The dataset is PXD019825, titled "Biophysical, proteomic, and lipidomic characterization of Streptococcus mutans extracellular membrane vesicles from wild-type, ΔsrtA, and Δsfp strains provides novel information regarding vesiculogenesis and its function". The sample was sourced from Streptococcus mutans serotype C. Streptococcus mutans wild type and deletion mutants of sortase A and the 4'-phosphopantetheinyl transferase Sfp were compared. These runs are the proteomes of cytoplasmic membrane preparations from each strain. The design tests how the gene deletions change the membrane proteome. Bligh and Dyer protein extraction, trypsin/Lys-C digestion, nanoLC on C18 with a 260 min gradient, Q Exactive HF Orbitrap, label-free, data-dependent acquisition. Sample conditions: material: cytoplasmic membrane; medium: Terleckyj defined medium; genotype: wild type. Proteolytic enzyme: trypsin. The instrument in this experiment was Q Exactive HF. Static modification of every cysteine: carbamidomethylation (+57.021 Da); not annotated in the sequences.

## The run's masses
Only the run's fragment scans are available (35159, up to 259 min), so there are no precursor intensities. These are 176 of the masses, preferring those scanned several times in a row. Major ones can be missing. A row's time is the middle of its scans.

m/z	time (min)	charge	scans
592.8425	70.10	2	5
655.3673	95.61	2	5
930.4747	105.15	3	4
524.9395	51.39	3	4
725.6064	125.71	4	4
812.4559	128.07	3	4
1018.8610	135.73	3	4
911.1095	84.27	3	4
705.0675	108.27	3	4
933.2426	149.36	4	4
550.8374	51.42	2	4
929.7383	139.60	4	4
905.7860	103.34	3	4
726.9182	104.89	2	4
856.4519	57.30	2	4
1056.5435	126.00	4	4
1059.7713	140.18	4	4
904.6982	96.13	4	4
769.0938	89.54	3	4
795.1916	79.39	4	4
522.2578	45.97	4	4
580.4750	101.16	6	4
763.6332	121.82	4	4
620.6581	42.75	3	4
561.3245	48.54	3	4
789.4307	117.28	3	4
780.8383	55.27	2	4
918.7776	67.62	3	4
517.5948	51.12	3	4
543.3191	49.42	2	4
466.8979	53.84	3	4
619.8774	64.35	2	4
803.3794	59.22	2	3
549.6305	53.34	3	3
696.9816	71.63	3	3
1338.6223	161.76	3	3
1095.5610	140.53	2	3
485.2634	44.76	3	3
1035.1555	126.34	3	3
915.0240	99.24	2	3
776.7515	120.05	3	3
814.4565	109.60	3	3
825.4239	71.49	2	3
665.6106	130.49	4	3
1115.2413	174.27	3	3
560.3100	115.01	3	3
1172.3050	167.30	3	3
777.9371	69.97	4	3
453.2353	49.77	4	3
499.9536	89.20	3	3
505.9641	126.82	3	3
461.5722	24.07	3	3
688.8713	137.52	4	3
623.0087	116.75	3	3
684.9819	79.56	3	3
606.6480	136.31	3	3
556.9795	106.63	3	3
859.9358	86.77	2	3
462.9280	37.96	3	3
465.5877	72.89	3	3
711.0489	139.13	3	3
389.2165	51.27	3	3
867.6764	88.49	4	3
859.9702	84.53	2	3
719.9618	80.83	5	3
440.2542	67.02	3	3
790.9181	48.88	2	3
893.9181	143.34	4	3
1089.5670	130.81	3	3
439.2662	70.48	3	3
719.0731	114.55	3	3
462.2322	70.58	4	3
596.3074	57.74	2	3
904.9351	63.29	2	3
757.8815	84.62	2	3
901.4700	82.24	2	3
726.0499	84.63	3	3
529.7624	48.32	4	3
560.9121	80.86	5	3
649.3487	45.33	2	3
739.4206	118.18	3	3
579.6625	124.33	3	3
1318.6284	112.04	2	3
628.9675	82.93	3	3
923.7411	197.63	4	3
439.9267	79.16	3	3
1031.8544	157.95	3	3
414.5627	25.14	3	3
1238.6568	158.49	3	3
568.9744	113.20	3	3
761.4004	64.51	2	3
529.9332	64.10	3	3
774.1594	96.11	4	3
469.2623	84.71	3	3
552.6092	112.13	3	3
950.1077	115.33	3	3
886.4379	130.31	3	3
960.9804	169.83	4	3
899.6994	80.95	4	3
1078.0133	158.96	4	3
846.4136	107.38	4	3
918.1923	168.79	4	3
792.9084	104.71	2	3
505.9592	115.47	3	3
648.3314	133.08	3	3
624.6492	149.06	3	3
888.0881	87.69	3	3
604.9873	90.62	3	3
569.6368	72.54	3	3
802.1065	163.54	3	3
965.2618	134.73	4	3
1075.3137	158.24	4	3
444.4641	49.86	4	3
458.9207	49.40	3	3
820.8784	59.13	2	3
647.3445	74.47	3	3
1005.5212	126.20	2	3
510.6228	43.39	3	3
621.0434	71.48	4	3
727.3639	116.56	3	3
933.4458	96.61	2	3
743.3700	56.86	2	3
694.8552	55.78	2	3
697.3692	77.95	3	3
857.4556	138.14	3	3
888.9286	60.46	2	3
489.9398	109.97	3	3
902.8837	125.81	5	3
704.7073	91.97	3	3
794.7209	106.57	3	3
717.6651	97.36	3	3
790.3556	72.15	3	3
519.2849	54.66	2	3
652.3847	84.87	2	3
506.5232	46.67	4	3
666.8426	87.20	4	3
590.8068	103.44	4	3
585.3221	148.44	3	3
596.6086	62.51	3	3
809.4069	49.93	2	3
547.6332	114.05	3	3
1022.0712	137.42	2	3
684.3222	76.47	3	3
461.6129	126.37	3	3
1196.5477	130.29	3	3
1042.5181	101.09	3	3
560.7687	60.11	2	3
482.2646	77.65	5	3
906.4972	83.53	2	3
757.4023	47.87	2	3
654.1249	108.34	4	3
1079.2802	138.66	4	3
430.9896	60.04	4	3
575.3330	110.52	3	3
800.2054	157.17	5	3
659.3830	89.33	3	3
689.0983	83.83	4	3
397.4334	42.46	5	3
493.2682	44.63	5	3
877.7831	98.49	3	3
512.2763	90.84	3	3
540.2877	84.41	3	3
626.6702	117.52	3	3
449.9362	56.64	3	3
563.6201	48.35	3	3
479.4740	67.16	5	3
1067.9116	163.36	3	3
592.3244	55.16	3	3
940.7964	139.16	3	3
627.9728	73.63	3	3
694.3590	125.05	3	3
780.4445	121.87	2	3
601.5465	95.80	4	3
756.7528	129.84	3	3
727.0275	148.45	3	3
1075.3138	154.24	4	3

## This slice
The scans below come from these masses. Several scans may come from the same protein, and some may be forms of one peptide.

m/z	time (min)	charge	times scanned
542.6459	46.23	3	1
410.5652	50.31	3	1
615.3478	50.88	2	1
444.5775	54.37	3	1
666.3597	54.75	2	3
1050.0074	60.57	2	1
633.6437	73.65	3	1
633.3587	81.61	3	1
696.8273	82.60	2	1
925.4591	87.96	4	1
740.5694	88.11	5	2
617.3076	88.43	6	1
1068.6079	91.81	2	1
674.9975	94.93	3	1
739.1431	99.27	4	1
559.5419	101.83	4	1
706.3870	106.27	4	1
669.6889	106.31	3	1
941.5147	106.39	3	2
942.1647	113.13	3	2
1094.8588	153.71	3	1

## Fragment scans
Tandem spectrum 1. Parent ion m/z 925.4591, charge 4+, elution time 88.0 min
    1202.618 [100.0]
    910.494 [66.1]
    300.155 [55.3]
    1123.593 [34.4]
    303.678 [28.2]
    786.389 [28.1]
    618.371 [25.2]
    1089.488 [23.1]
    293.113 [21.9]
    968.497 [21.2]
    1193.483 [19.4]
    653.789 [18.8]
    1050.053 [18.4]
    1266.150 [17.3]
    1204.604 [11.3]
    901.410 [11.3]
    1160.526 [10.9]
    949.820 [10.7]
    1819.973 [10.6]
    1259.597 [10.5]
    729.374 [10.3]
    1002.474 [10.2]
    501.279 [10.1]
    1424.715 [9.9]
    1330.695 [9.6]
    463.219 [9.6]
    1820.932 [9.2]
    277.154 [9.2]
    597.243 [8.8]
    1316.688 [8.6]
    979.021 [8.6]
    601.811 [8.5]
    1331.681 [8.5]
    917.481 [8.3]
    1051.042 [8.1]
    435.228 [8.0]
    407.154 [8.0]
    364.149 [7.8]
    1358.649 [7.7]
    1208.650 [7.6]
Peptide call: ADLYENFTDVDGIFAAHPGVVHKPHSISELTYR
Estimated confidence: 0.90
Identified fragments:
| m/z | ion |
|---|---|
| 277.154 | int(LY) |
| 293.113 | int(YE) |
| 300.155 | b3 |
| 364.149 | int(FTD) |
| 407.154 | int(YEN) |
| 463.219 | b4 |
| 601.811 | y10(2+) |
| 618.371 | int(PGVVHK) |
| 910.494 | y16(2+) |
| 968.497 | y8 |
| 979.021 | y17(2+) |
| 1050.053 | y19(2+) |
| 1123.593 | y20(2+) |
| 1202.618 | y10 |
| 1208.650 | y22(2+) |
| 1266.150 | y23(2+) |
| 1330.695 | y11 |
| 1819.973 | y16 |
Apparently also in the isolation window: NM(+15.99)ITGAAQM(+15.99)DGAILVVASTDGPMPQTR (3+), giving y4 501.279, y6 729.374, y7 786.389, y11 1160.526, b12 1193.483, y12 1259.597

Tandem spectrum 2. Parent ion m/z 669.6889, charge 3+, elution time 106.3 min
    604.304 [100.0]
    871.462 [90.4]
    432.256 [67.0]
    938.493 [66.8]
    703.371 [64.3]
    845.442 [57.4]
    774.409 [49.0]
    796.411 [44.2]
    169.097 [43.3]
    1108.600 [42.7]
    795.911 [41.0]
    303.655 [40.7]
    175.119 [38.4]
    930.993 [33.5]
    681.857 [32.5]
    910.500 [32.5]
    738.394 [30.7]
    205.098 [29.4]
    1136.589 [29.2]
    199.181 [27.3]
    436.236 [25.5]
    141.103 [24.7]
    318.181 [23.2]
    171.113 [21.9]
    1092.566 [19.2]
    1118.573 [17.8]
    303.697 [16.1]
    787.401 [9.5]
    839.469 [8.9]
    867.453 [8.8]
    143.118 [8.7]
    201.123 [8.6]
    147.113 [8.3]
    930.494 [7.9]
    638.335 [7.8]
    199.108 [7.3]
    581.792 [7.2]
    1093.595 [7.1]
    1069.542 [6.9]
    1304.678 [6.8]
Peptide call: none found

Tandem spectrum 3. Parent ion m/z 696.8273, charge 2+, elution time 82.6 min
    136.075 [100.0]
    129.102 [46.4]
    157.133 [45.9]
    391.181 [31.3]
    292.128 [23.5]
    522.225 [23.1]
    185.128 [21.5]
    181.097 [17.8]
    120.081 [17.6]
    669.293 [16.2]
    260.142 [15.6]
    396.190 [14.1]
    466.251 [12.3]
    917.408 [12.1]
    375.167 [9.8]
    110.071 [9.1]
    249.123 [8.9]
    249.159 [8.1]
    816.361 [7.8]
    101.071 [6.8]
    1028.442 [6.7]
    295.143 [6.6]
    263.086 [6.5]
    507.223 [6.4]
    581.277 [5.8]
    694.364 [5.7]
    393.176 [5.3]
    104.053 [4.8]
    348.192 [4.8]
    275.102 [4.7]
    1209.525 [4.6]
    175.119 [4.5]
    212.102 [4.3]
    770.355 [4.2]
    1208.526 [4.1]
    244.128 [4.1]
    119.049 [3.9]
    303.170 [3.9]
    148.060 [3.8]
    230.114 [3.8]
Peptide call: ALYQTFFMKDE
Estimated confidence: 0.99
Identified fragments:
| m/z | ion |
|---|---|
| 101.071 | imm. Q |
| 104.053 | imm. M |
| 120.081 | imm. F |
| 136.075 | imm. Y |
| 148.060 | y1 |
| 157.133 | a2 |
| 185.128 | b2 |
| 212.102 | int(QT-H2O) |
| 230.114 | int(QT) |
| 244.128 | int(KD) |
| 249.123 | int(TF) |
| 260.142 | int(MK) |
| 263.086 | y2 |
| 292.128 | int(YQ) |
| 295.143 | int(FF) |
| 348.192 | b3 |
| 375.167 | int(MKD) |
| 391.181 | y3 |
| 393.176 | int(YQT) |
| 396.190 | int(TFF) |
| 522.225 | y4 |
| 669.293 | y5 |
| 816.361 | y6 |
| 917.408 | y7 |
| 1028.442 | y8-NH3 |
| 1208.526 | y9 |
| 1209.525 | y9 isotope |

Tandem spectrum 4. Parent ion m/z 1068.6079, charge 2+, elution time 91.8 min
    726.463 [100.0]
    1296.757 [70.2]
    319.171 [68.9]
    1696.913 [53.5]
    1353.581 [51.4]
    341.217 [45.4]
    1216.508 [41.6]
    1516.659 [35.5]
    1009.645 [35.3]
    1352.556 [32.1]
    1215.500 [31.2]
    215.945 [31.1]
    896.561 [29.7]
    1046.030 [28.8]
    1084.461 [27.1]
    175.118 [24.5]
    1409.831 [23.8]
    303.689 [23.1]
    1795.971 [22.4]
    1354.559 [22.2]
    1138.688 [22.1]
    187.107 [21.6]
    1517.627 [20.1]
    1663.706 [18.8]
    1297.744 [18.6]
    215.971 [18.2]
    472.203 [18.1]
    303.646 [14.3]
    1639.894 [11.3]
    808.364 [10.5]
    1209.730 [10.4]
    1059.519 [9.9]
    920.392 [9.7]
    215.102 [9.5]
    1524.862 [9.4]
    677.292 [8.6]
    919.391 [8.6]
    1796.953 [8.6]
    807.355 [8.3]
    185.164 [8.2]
Peptide call: LVQVGDDISAELGIPIVNKR
Estimated confidence: 0.99
Identified fragments:
| m/z | ion |
|---|---|
| 175.118 | y1 |
| 185.164 | a2 |
| 341.217 | b3 |
| 726.463 | y6 |
| 896.561 | y8 |
| 1009.645 | y9 |
| 1138.688 | y10 |
| 1209.730 | y11 |
| 1296.757 | y12 |
| 1409.831 | y13 |
| 1524.862 | y14 |
| 1639.894 | y15 |
| 1696.913 | y16 |
| 1795.971 | y17 |

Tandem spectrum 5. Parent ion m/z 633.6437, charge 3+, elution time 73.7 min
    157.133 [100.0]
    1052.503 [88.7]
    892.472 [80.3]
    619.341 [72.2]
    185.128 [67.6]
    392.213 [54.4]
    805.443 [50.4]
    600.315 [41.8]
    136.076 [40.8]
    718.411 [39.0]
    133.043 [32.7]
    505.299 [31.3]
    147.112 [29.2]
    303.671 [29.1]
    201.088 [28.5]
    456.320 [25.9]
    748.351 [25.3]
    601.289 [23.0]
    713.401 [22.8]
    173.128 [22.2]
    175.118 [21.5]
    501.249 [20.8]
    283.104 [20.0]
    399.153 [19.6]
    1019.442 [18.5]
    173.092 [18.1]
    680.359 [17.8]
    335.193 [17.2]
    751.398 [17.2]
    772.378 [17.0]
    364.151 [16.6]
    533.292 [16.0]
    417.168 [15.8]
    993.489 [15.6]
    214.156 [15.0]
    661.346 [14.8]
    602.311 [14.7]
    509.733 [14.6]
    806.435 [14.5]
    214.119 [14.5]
Peptide call: ALAETDFVCSSVNIGSTK
Estimated confidence: 0.99
Identified fragments:
| m/z | ion |
|---|---|
| 133.043 | imm. C(cam) |
| 147.112 | y1 |
| 157.133 | a2 |
| 173.092 | int(AE-CO) |
| 185.128 | b2 |
| 201.088 | int(AE) |
| 214.119 | int(VN) |
| 335.193 | y3 |
| 364.151 | int(TDF) |
| 392.213 | y4 |
| 505.299 | y5 |
| 601.289 | b6 |
| 602.311 | y6-NH3 |
| 619.341 | y6 |
| 718.411 | y7 |
| 748.351 | b7 |
| 805.443 | y8 |
| 892.472 | y9 |
| 1052.503 | y10 |

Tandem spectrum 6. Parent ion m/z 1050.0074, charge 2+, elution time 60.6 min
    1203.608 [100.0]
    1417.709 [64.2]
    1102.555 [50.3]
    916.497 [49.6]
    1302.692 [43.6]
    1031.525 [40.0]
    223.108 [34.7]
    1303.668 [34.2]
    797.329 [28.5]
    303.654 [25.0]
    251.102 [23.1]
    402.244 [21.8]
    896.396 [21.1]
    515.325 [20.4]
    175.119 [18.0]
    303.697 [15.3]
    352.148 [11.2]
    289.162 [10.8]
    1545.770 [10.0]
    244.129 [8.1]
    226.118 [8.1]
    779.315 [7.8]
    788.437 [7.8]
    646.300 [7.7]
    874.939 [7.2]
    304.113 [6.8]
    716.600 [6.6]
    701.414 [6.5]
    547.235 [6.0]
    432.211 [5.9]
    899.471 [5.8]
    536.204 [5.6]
Peptide call: SYTSDKDVTADQSWIINR
Estimated confidence: 0.99
Identified fragments:
| m/z | ion |
|---|---|
| 175.119 | y1 |
| 223.108 | a2 |
| 244.129 | int(DK) |
| 251.102 | b2 |
| 289.162 | y2 |
| 304.113 | int(TSD) |
| 352.148 | b3 |
| 402.244 | y3 |
| 432.211 | int(TSDK) |
| 515.325 | y4 |
| 536.204 | b5-H2O |
| 701.414 | y5 |
| 779.315 | b7-H2O |
| 788.437 | y6 |
| 797.329 | b7 |
| 896.396 | b8 |
| 899.471 | y7-NH3 |
| 916.497 | y7 |
| 1031.525 | y8 |
| 1102.555 | y9 |
| 1203.608 | y10 |
| 1302.692 | y11 |
| 1417.709 | y12 |

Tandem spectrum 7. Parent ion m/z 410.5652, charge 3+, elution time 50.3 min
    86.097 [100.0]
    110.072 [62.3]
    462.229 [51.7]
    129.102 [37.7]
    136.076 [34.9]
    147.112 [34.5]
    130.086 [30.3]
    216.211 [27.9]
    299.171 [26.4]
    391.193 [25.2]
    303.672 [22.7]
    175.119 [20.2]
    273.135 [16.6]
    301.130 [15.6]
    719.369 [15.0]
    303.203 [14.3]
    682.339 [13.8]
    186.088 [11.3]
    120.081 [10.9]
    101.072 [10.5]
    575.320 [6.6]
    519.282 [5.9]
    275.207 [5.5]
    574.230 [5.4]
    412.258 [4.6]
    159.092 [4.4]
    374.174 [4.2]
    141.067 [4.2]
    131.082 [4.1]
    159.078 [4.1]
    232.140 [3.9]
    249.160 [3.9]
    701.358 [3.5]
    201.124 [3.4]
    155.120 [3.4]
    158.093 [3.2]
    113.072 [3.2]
Peptide call: IGQLVGSLASER
Estimated confidence: 0.99
Identified fragments:
| m/z | ion |
|---|---|
| 86.097 | imm. L/I |
| 101.072 | imm. Q |
| 158.093 | y1-NH3 |
| 175.119 | y1 |
| 299.171 | b3 |
| 391.193 | y3 |
| 412.258 | b4 |
| 462.229 | y4 |
| 575.320 | y5 |
| 701.358 | y7-H2O |
| 719.369 | y7 |

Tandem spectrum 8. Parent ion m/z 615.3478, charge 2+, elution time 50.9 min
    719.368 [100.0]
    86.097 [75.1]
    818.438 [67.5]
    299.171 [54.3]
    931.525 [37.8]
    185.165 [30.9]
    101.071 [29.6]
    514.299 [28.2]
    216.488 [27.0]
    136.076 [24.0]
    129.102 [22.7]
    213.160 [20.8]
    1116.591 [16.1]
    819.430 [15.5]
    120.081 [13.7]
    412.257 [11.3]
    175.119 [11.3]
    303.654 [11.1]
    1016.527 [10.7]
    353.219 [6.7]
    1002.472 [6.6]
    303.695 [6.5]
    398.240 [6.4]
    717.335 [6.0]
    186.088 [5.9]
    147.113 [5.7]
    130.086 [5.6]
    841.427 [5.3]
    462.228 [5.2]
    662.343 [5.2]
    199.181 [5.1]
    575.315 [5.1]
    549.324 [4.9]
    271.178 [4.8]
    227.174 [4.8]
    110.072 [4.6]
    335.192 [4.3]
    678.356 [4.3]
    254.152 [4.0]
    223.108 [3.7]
The same neutral mass as scan 7, at another charge. Recurring here: that scan's b3, b4, y1, y4, y5 and y7.
Peptide call: IGQLVGSLASER
Estimated confidence: 0.99
Identified fragments:
| m/z | ion |
|---|---|
| 86.097 | imm. L/I |
| 101.071 | imm. Q |
| 175.119 | y1 |
| 185.165 | int(LV-CO) |
| 186.088 | int(GQ) |
| 213.160 | int(LV) |
| 271.178 | a3 |
| 299.171 | b3 |
| 398.240 | int(GQLV) |
| 412.257 | b4 |
| 462.228 | y4 |
| 575.315 | y5 |
| 662.343 | y6 |
| 719.368 | y7 |
| 818.438 | y8 |
| 931.525 | y9 |
| 1116.591 | y11 |

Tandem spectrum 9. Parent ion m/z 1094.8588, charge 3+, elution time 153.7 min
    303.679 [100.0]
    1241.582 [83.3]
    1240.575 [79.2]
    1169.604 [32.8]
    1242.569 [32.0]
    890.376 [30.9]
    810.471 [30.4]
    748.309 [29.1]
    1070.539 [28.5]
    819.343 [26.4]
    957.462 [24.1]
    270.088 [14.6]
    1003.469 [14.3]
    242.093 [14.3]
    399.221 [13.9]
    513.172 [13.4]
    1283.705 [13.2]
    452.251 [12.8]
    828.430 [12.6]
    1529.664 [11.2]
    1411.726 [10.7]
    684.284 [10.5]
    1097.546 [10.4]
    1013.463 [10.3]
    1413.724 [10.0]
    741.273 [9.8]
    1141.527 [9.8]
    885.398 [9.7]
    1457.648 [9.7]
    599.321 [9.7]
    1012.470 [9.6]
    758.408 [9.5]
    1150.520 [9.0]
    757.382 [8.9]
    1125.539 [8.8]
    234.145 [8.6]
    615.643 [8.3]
Peptide call: AIVDLANLPIEDNDFLYDTFLAAGEDN(+0.98)NAK
Estimated confidence: 0.45
Other possibilities: AIVDLANLPIEDNDFLYDTFLAAGEDNN(+0.98)AK 0.40
The peaks do not settle the modification site.
Identified fragments, assuming the first:
| m/z | ion |
|---|---|
| 399.221 | b4 |
| 684.284 | int(PIEDND) |
| 748.309 | y7 |
| 810.471 | b8 |
| 819.343 | y8 |
| 890.376 | y9 |
| 1003.469 | y10 |
| 1150.520 | y11 |
| 1529.664 | y14 |

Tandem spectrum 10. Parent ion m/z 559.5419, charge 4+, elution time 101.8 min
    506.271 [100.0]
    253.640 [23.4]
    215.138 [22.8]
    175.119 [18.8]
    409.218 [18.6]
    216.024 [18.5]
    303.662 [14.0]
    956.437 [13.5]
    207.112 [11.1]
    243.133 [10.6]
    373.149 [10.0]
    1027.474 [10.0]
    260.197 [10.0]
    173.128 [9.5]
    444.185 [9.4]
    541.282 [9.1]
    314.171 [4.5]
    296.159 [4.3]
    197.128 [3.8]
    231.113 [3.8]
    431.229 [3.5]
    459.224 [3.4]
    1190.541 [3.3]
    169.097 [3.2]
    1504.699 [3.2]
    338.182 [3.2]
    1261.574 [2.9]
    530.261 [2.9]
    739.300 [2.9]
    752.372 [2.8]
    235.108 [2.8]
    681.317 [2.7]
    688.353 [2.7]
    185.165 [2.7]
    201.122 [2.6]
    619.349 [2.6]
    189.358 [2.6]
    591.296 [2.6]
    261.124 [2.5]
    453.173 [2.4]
Peptide call: ELAYAGFSVLHDEALIPAYR
Estimated confidence: 0.90
Identified fragments:
| m/z | ion |
|---|---|
| 169.097 | int(PA) |
| 175.119 | y1 |
| 207.112 | int(AY-CO) |
| 215.138 | a2 |
| 235.108 | int(AY) |
| 243.133 | b2 |
| 253.640 | y4(2+) |
| 296.159 | b3-H2O |
| 314.171 | b3 |
| 338.182 | y2 |
| 409.218 | y3 |
| 453.173 | int(HDEA) |
| 459.224 | b4-H2O |
| 506.271 | y4 |
| 530.261 | b5-H2O |
| 619.349 | y5 |
| 752.372 | b7 |

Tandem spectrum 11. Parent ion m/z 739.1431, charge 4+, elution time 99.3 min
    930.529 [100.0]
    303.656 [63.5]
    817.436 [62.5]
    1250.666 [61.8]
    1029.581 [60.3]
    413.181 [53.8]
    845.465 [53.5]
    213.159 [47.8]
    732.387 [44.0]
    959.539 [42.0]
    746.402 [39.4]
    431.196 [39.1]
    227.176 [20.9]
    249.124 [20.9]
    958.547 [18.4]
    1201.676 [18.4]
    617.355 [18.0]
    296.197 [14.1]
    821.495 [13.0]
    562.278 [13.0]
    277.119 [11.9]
Peptide call: VLEEMGLETIGTHGTTAALALLN(+0.98)DQVKK
Estimated confidence: 0.60
Identified fragments:
| m/z | ion |
|---|---|
| 213.159 | b2 |
| 617.355 | y5 |
| 732.387 | y6 |
| 845.465 | y7 |
| 958.547 | y8 |
| 1029.581 | y9 |

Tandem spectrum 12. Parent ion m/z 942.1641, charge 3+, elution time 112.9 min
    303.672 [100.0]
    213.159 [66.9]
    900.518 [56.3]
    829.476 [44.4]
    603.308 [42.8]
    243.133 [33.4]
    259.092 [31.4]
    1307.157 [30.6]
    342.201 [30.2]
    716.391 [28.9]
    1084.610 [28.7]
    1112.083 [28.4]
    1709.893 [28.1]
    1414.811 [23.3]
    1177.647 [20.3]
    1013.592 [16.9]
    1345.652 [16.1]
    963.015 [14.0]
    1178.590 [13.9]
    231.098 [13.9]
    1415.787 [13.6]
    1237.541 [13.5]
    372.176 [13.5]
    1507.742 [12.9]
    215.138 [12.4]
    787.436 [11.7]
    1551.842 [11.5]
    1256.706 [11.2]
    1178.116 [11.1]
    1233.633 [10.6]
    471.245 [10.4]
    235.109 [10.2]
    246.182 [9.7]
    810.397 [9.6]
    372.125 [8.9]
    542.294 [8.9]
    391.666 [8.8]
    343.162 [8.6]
Peptide call: VLEEMGLETIGTHGTTAALALLNDQVK
Estimated confidence: 0.99
Identified fragments:
| m/z | ion |
|---|---|
| 213.159 | b2 |
| 215.138 | int(TI) |
| 231.098 | int(ET) |
| 243.133 | int(LE) |
| 246.182 | y2 |
| 259.092 | int(EE) |
| 342.201 | b3 |
| 343.162 | int(LND) |
| 372.176 | int(LEE) |
| 471.245 | b4 |
| 603.308 | y5 |
| 716.391 | y6 |
| 829.476 | y7 |
| 900.518 | y8 |
| 1013.592 | y9 |
| 1112.083 | y22(2+) |
| 1233.633 | y24-NH3(2+) |
| 1256.706 | y12 |
| 1414.811 | y14 |
| 1551.842 | y15 |
| 1709.893 | y17 |

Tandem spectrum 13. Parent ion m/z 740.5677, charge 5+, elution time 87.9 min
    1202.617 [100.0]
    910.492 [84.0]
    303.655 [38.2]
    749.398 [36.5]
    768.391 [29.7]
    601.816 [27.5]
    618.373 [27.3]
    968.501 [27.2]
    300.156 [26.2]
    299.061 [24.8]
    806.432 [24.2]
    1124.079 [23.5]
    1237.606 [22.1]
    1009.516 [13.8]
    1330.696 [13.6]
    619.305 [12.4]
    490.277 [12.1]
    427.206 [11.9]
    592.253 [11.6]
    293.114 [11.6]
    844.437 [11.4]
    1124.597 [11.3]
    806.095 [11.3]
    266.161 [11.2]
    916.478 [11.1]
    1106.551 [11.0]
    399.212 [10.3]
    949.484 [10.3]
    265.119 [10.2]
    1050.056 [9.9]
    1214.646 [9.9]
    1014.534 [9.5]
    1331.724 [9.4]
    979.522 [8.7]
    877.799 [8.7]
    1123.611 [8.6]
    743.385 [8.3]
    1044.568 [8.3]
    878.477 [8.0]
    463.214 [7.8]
Same neutral mass as scan 1, in a different charge state and at about the same time. The peaks in common include scan 1's b4, y8, y10, y10(2+), y11, y16(2+), y19(2+) and y20(2+).
Peptide call: ADLYENFTDVDGIFAAHPGVVHKPHSISELTYR
Estimated confidence: 0.90
Identified fragments:
| m/z | ion |
|---|---|
| 265.119 | int(TY) |
| 266.161 | int(HK) |
| 293.114 | int(YE) |
| 300.156 | b3 |
| 427.206 | int(FAAH) |
| 463.214 | b4 |
| 490.277 | int(PGVVH) |
| 592.253 | b5 |
| 601.816 | y10(2+) |
| 618.373 | int(PGVVHK) |
| 749.398 | y20(3+) |
| 768.391 | y6 |
| 806.095 | y22(3+) |
| 806.432 | y22(3+) isotope |
| 844.437 | y23(3+) |
| 910.492 | y16(2+) |
| 949.484 | y26(3+) |
| 968.501 | y8 |
| 1014.534 | y18(2+) |
| 1050.056 | y19(2+) |
| 1123.611 | y20(2+) |
| 1202.617 | y10 |
| 1330.696 | y11 |

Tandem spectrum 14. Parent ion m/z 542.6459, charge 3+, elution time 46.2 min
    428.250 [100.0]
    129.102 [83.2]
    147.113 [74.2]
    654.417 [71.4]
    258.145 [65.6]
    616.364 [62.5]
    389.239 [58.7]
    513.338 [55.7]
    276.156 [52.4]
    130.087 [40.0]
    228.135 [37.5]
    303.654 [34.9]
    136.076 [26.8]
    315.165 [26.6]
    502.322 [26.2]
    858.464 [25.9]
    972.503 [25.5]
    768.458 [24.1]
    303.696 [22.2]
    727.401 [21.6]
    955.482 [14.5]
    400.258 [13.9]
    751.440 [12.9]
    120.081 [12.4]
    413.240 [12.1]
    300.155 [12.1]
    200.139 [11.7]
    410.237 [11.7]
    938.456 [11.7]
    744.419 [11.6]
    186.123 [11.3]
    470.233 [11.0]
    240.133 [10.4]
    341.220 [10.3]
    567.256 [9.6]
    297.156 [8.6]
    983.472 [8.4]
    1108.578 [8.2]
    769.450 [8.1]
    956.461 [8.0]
Peptide call: AIIDELGLGQNILEK
Estimated confidence: 0.90
Identified fragments:
| m/z | ion |
|---|---|
| 129.102 | y1-H2O |
| 130.087 | y1-NH3 |
| 147.113 | y1 |
| 228.135 | int(GLG) |
| 258.145 | y2-H2O |
| 276.156 | y2 |
| 300.155 | int(ELG) |
| 341.220 | int(NIL) |
| 389.239 | y3 |
| 413.240 | b4 |
| 502.322 | y4 |
| 616.364 | y5 |
| 727.401 | y6-NH3 |
| 744.419 | y6 |

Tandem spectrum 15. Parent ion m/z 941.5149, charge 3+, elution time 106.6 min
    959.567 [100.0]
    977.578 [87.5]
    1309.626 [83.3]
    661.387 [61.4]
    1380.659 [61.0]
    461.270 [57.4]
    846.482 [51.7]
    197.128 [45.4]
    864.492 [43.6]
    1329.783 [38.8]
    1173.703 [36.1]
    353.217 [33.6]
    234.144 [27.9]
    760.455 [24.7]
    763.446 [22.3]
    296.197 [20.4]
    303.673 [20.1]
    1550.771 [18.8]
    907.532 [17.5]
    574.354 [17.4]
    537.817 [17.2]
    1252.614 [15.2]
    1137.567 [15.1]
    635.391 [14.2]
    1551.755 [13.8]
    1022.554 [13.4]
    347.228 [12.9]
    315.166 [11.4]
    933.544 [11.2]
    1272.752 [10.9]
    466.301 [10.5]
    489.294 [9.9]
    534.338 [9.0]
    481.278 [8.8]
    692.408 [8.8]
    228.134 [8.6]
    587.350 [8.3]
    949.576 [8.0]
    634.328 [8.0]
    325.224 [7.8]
Peptide call: IVLAHTGATIPVVGIAGDDDFVSINLSK
Estimated confidence: 0.99
Identified fragments:
| m/z | ion |
|---|---|
| 197.128 | int(PV) |
| 228.134 | int(IN) |
| 234.144 | y2 |
| 296.197 | int(PVV) |
| 315.166 | int(SIN) |
| 347.228 | y3 |
| 353.217 | int(PVVG) |
| 461.270 | y4 |
| 466.301 | int(PVVGI) |
| 489.294 | b10(2+) |
| 534.338 | b5 |
| 537.817 | b11(2+) |
| 574.354 | y5 |
| 587.350 | b12(2+) |
| 635.391 | b6 |
| 661.387 | y6 |
| 692.408 | b7 |
| 760.455 | y7 |
| 763.446 | b8 |
| 846.482 | b9-H2O |
| 864.492 | b9 |
| 907.532 | y8 |
| 949.576 | a10 |
| 959.567 | b10-H2O |
| 977.578 | b10 |
| 1022.554 | y9 |
| 1137.567 | y10 |
| 1173.703 | b12 |
| 1252.614 | y11 |
| 1272.752 | b13 |
| 1309.626 | y12 |
| 1329.783 | b14 |
| 1380.659 | y13 |
| 1550.771 | y15 |

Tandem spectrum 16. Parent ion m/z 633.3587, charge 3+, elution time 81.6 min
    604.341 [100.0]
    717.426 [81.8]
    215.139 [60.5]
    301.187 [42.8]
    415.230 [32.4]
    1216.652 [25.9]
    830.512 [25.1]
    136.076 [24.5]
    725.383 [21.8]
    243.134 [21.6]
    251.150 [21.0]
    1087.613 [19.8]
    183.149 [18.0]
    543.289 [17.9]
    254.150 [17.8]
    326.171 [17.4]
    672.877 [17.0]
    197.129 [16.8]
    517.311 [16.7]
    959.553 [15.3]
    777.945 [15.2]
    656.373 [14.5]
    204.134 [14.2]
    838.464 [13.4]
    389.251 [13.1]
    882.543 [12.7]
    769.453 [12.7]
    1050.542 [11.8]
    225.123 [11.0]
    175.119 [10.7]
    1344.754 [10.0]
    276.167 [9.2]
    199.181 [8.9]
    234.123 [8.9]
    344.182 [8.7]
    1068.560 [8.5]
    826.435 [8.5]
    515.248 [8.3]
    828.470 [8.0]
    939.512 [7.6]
Peptide call: ELTPIKEQEIISQLTR
Estimated confidence: 0.99
Identified fragments:
| m/z | ion |
|---|---|
| 175.119 | y1 |
| 215.139 | a2 |
| 225.123 | b2-H2O |
| 243.134 | b2 |
| 276.167 | y2 |
| 326.171 | b3-H2O |
| 344.182 | b3 |
| 389.251 | y3 |
| 515.248 | int(KEQE) |
| 517.311 | y4 |
| 604.341 | y5 |
| 672.877 | y11(2+) |
| 717.426 | y6 |
| 725.383 | int(PIKEQE) |
| 777.945 | y13(2+) |
| 828.470 | y14(2+) |
| 830.512 | y7 |
| 939.512 | b8 |
| 959.553 | y8 |
| 1050.542 | b9-H2O |
| 1068.560 | b9 |
| 1087.613 | y9 |
| 1216.652 | y10 |
| 1344.754 | y11 |

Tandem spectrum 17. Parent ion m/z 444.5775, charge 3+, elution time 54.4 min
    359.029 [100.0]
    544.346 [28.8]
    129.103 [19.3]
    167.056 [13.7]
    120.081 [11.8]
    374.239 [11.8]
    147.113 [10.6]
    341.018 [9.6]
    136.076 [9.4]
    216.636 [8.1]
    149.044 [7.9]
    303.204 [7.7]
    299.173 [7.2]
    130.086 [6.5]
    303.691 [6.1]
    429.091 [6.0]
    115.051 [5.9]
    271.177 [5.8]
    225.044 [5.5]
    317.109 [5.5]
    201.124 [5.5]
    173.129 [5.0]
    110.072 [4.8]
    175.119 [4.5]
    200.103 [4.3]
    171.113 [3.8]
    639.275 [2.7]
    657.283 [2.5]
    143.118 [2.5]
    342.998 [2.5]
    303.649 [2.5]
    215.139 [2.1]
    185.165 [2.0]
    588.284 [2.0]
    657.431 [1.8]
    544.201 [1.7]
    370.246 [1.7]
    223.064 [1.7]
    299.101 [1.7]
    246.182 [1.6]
Peptide call: GGSDITGSIVAAGVK
Estimated confidence: 0.99
Identified fragments:
| m/z | ion |
|---|---|
| 115.051 | b2 |
| 129.103 | y1-H2O |
| 130.086 | y1-NH3 |
| 147.113 | y1 |
| 200.103 | int(AAG) |
| 246.182 | y2 |
| 299.101 | b4-H2O |
| 299.173 | int(VAAG) |
| 303.204 | y3 |
| 317.109 | b4 |
| 374.239 | y4 |
| 544.346 | y6 |
| 657.283 | b8-H2O |
| 657.431 | y7 |

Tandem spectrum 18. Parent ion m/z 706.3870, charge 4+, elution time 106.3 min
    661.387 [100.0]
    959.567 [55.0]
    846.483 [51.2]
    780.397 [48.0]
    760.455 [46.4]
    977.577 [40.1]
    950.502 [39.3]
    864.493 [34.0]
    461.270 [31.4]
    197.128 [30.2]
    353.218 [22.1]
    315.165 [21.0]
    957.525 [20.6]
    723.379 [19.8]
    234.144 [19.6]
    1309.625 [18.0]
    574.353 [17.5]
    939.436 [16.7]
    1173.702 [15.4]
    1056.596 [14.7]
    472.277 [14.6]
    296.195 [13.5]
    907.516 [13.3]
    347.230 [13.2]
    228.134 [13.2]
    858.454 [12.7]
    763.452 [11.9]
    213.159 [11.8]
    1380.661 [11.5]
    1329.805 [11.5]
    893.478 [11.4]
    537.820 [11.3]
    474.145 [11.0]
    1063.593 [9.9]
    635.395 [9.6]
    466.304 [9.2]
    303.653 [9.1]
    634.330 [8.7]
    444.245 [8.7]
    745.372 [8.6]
The same neutral mass as scan 15, at another charge and at about the same time. Shared peaks include scan 15's y3, y4, y5, y6, y7, y8, y12 and y13.
Peptide call: IVLAHTGATIPVVGIAGDDDFVSINLSK
Estimated confidence: 0.99
Identified fragments:
| m/z | ion |
|---|---|
| 197.128 | int(PV) |
| 213.159 | b2 |
| 228.134 | int(IN) |
| 234.144 | y2 |
| 296.195 | int(PVV) |
| 315.165 | int(SIN) |
| 347.230 | y3 |
| 353.218 | int(PVVG) |
| 444.245 | y4-NH3 |
| 461.270 | y4 |
| 466.304 | int(PVVGI) |
| 537.820 | b11(2+) |
| 574.353 | y5 |
| 635.395 | b6 |
| 661.387 | y6 |
| 760.455 | y7 |
| 763.452 | b8 |
| 846.483 | b9-H2O |
| 864.493 | b9 |
| 907.516 | y8 |
| 959.567 | b10-H2O |
| 977.577 | b10 |
| 1173.702 | b12 |
| 1309.625 | y12 |
| 1329.805 | b14 |
| 1380.661 | y13 |
Apparently also in the isolation window: IKSDSDVLVVIGIGGSYLGAR (3+), giving y7 723.379, b7 745.372, y8 780.397, b8 858.454, y9 893.478, y10 950.502, b9 957.525, b10 1056.596, y11 1063.593

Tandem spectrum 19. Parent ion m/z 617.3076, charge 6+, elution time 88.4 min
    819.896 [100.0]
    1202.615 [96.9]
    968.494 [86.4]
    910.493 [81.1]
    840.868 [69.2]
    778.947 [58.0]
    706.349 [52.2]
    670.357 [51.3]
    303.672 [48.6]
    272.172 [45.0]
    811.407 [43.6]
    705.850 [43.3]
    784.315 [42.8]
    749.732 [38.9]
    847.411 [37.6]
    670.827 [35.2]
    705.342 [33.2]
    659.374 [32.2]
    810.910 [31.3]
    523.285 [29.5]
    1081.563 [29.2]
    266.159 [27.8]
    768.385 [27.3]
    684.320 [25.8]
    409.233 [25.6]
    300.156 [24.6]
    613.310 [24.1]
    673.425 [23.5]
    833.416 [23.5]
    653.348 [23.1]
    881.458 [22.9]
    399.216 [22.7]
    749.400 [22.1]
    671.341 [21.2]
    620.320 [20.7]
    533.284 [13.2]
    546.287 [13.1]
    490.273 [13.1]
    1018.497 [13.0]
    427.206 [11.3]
Same neutral mass as scan 13, in a different charge state. Recurring here: that scan's b3, y6, y8, y10, y16(2+) and y20(3+).
Peptide call: ADLYENFTDVDGIFAAHPGVVHKPHSISELTYR
Estimated confidence: 0.60
Identified fragments:
| m/z | ion |
|---|---|
| 300.156 | b3 |
| 427.206 | int(FAAH) |
| 490.273 | int(PGVVH) |
| 749.400 | y20(3+) |
| 749.732 | y20(3+) isotope |
| 768.385 | y6 |
| 881.458 | y7 |
| 910.493 | y16(2+) |
| 968.494 | y8 |
| 1202.615 | y10 |

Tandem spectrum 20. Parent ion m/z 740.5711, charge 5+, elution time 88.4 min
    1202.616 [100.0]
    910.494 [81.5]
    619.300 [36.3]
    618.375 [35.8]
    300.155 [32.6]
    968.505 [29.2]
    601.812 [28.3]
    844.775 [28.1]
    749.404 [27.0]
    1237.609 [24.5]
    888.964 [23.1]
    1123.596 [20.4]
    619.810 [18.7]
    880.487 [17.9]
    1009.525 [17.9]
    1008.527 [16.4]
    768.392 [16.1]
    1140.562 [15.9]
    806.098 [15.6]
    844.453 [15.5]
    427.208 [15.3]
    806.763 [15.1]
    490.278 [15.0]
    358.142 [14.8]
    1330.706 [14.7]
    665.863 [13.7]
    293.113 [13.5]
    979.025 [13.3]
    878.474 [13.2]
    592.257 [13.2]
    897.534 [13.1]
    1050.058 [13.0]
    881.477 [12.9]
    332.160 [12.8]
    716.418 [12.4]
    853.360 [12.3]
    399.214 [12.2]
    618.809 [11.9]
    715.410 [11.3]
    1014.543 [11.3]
The same neutral mass as scan 1, at another charge and at about the same time. The peaks in common include scan 1's y8, y10, y10(2+), y11, y16(2+), y17(2+), y19(2+) and y20(2+).
Peptide call: ADLYENFTDVDGIFAAHPGVVHKPHSISELTYR
Estimated confidence: 0.90
Identified fragments:
| m/z | ion |
|---|---|
| 293.113 | int(YE) |
| 300.155 | b3 |
| 427.208 | int(FAAH) |
| 490.278 | int(PGVVH) |
| 592.257 | b5 |
| 601.812 | y10(2+) |
| 618.375 | int(PGVVHK) |
| 665.863 | y11(2+) |
| 749.404 | y20(3+) |
| 768.392 | y6 |
| 806.098 | y22(3+) |
| 844.453 | y23(3+) |
| 853.360 | b7 |
| 881.477 | y7 |
| 910.494 | y16(2+) |
| 968.505 | y8 |
| 979.025 | y17(2+) |
| 1014.543 | y18(2+) |
| 1050.058 | y19(2+) |
| 1123.596 | y20(2+) |
| 1202.616 | y10 |
| 1330.706 | y11 |

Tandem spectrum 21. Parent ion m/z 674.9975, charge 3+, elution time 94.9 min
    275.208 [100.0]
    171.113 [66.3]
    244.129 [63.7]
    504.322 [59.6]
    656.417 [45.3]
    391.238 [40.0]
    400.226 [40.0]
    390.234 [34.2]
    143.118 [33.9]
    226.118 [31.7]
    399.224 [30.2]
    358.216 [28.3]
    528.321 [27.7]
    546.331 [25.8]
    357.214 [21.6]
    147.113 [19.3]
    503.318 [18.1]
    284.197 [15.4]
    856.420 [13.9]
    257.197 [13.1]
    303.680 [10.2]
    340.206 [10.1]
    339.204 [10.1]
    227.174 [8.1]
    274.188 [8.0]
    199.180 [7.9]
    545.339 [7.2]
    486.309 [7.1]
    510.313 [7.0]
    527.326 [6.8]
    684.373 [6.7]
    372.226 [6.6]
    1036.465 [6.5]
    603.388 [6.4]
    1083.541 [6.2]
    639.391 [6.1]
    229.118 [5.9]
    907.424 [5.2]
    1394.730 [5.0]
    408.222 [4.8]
Peptide call: QVTETIAMIEEQNFDVR
Estimated confidence: 0.60
Identified fragments:
| m/z | ion |
|---|---|
| 274.188 | y2 |
| 856.420 | b8-H2O |
| 907.424 | y7 |
| 1036.465 | y8 |

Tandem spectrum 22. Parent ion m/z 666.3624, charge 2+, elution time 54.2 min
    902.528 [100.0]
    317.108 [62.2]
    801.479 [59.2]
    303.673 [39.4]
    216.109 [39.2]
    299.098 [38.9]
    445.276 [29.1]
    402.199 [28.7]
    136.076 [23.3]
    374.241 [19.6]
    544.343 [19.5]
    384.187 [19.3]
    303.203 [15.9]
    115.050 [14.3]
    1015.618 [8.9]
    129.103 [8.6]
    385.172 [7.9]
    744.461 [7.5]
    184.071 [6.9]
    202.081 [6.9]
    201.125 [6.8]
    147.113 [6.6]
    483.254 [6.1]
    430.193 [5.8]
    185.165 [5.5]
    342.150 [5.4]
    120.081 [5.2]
The same neutral mass as scan 17, at another charge and at about the same time. Shared peaks include that scan's b2, b4, y1, y3, y4 and y6.
Peptide call: GGSDITGSIVAAGVK
Estimated confidence: 0.99
Identified fragments:
| m/z | ion |
|---|---|
| 115.050 | b2 |
| 129.103 | y1-H2O |
| 147.113 | y1 |
| 184.071 | b3-H2O |
| 201.125 | int(SI) |
| 202.081 | b3 |
| 299.098 | b4-H2O |
| 303.203 | y3 |
| 317.108 | b4 |
| 374.241 | y4 |
| 402.199 | a5 |
| 430.193 | b5 |
| 445.276 | y5 |
| 544.343 | y6 |
| 744.461 | y8 |
| 801.479 | y9 |
| 902.528 | y10 |
| 1015.618 | y11 |

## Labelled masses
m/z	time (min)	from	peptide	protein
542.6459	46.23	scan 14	AIIDELGLGQNILEK	akh
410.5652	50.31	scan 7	IGQLVGSLASER	SMU_73
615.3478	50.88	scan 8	IGQLVGSLASER	SMU_73
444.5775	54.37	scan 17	GGSDITGSIVAAGVK	akh
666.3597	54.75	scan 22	GGSDITGSIVAAGVK	akh
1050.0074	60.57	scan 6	SYTSDKDVTADQSWIINR	akh
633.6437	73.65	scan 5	ALAETDFVCSSVNIGSTK	SMU_73
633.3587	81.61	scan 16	ELTPIKEQEIISQLTR	akh
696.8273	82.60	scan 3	ALYQTFFMKDE	akh
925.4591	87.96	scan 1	ADLYENFTDVDGIFAAHPGVVHKPHSISELTYR	akh
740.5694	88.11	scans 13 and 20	ADLYENFTDVDGIFAAHPGVVHKPHSISELTYR	akh
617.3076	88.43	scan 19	ADLYENFTDVDGIFAAHPGVVHKPHSISELTYR (uncertain)	akh, if the peptide is right
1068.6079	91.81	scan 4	LVQVGDDISAELGIPIVNKR	SMU_73
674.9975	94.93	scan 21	QVTETIAMIEEQNFDVR (uncertain)	SMU_73, if the peptide is right
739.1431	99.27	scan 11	VLEEMGLETIGTHGTTAALALLN(+0.98)DQVKK (uncertain)	SMU_73, if the peptide is right
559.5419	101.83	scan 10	ELAYAGFSVLHDEALIPAYR	akh
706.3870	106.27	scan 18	IVLAHTGATIPVVGIAGDDDFVSINLSK	akh
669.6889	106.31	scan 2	unassigned	-
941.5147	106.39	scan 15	IVLAHTGATIPVVGIAGDDDFVSINLSK	akh
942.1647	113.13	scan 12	VLEEMGLETIGTHGTTAALALLNDQVK	SMU_73
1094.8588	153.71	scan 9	AIVDLANLPIEDNDFLYDTFLAAGEDN(+0.98)NAK (site uncertain)	akh

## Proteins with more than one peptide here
- Scans 1, 3, 6, 9, 10, 13, 14, 15, 16, 17, 18, 20 and 22: 9 peptides of Aspartokinase (akh, Q8DSM8). These scans cover residues 58-75, 78-92, 96-125, 197-244, 248-267, 287-314, 356-371 and 442-452 of its 452 residues. Scan 19 may belong here too.
- Scans 4, 5, 7, 8 and 12: 4 peptides of UPF0210 protein SMU_73 (SMU_73, Q8DWH7). These scans cover residues 55-74, 136-153, 248-259 and 284-310 of its 445 residues. Scans 11 and 21 may belong here too.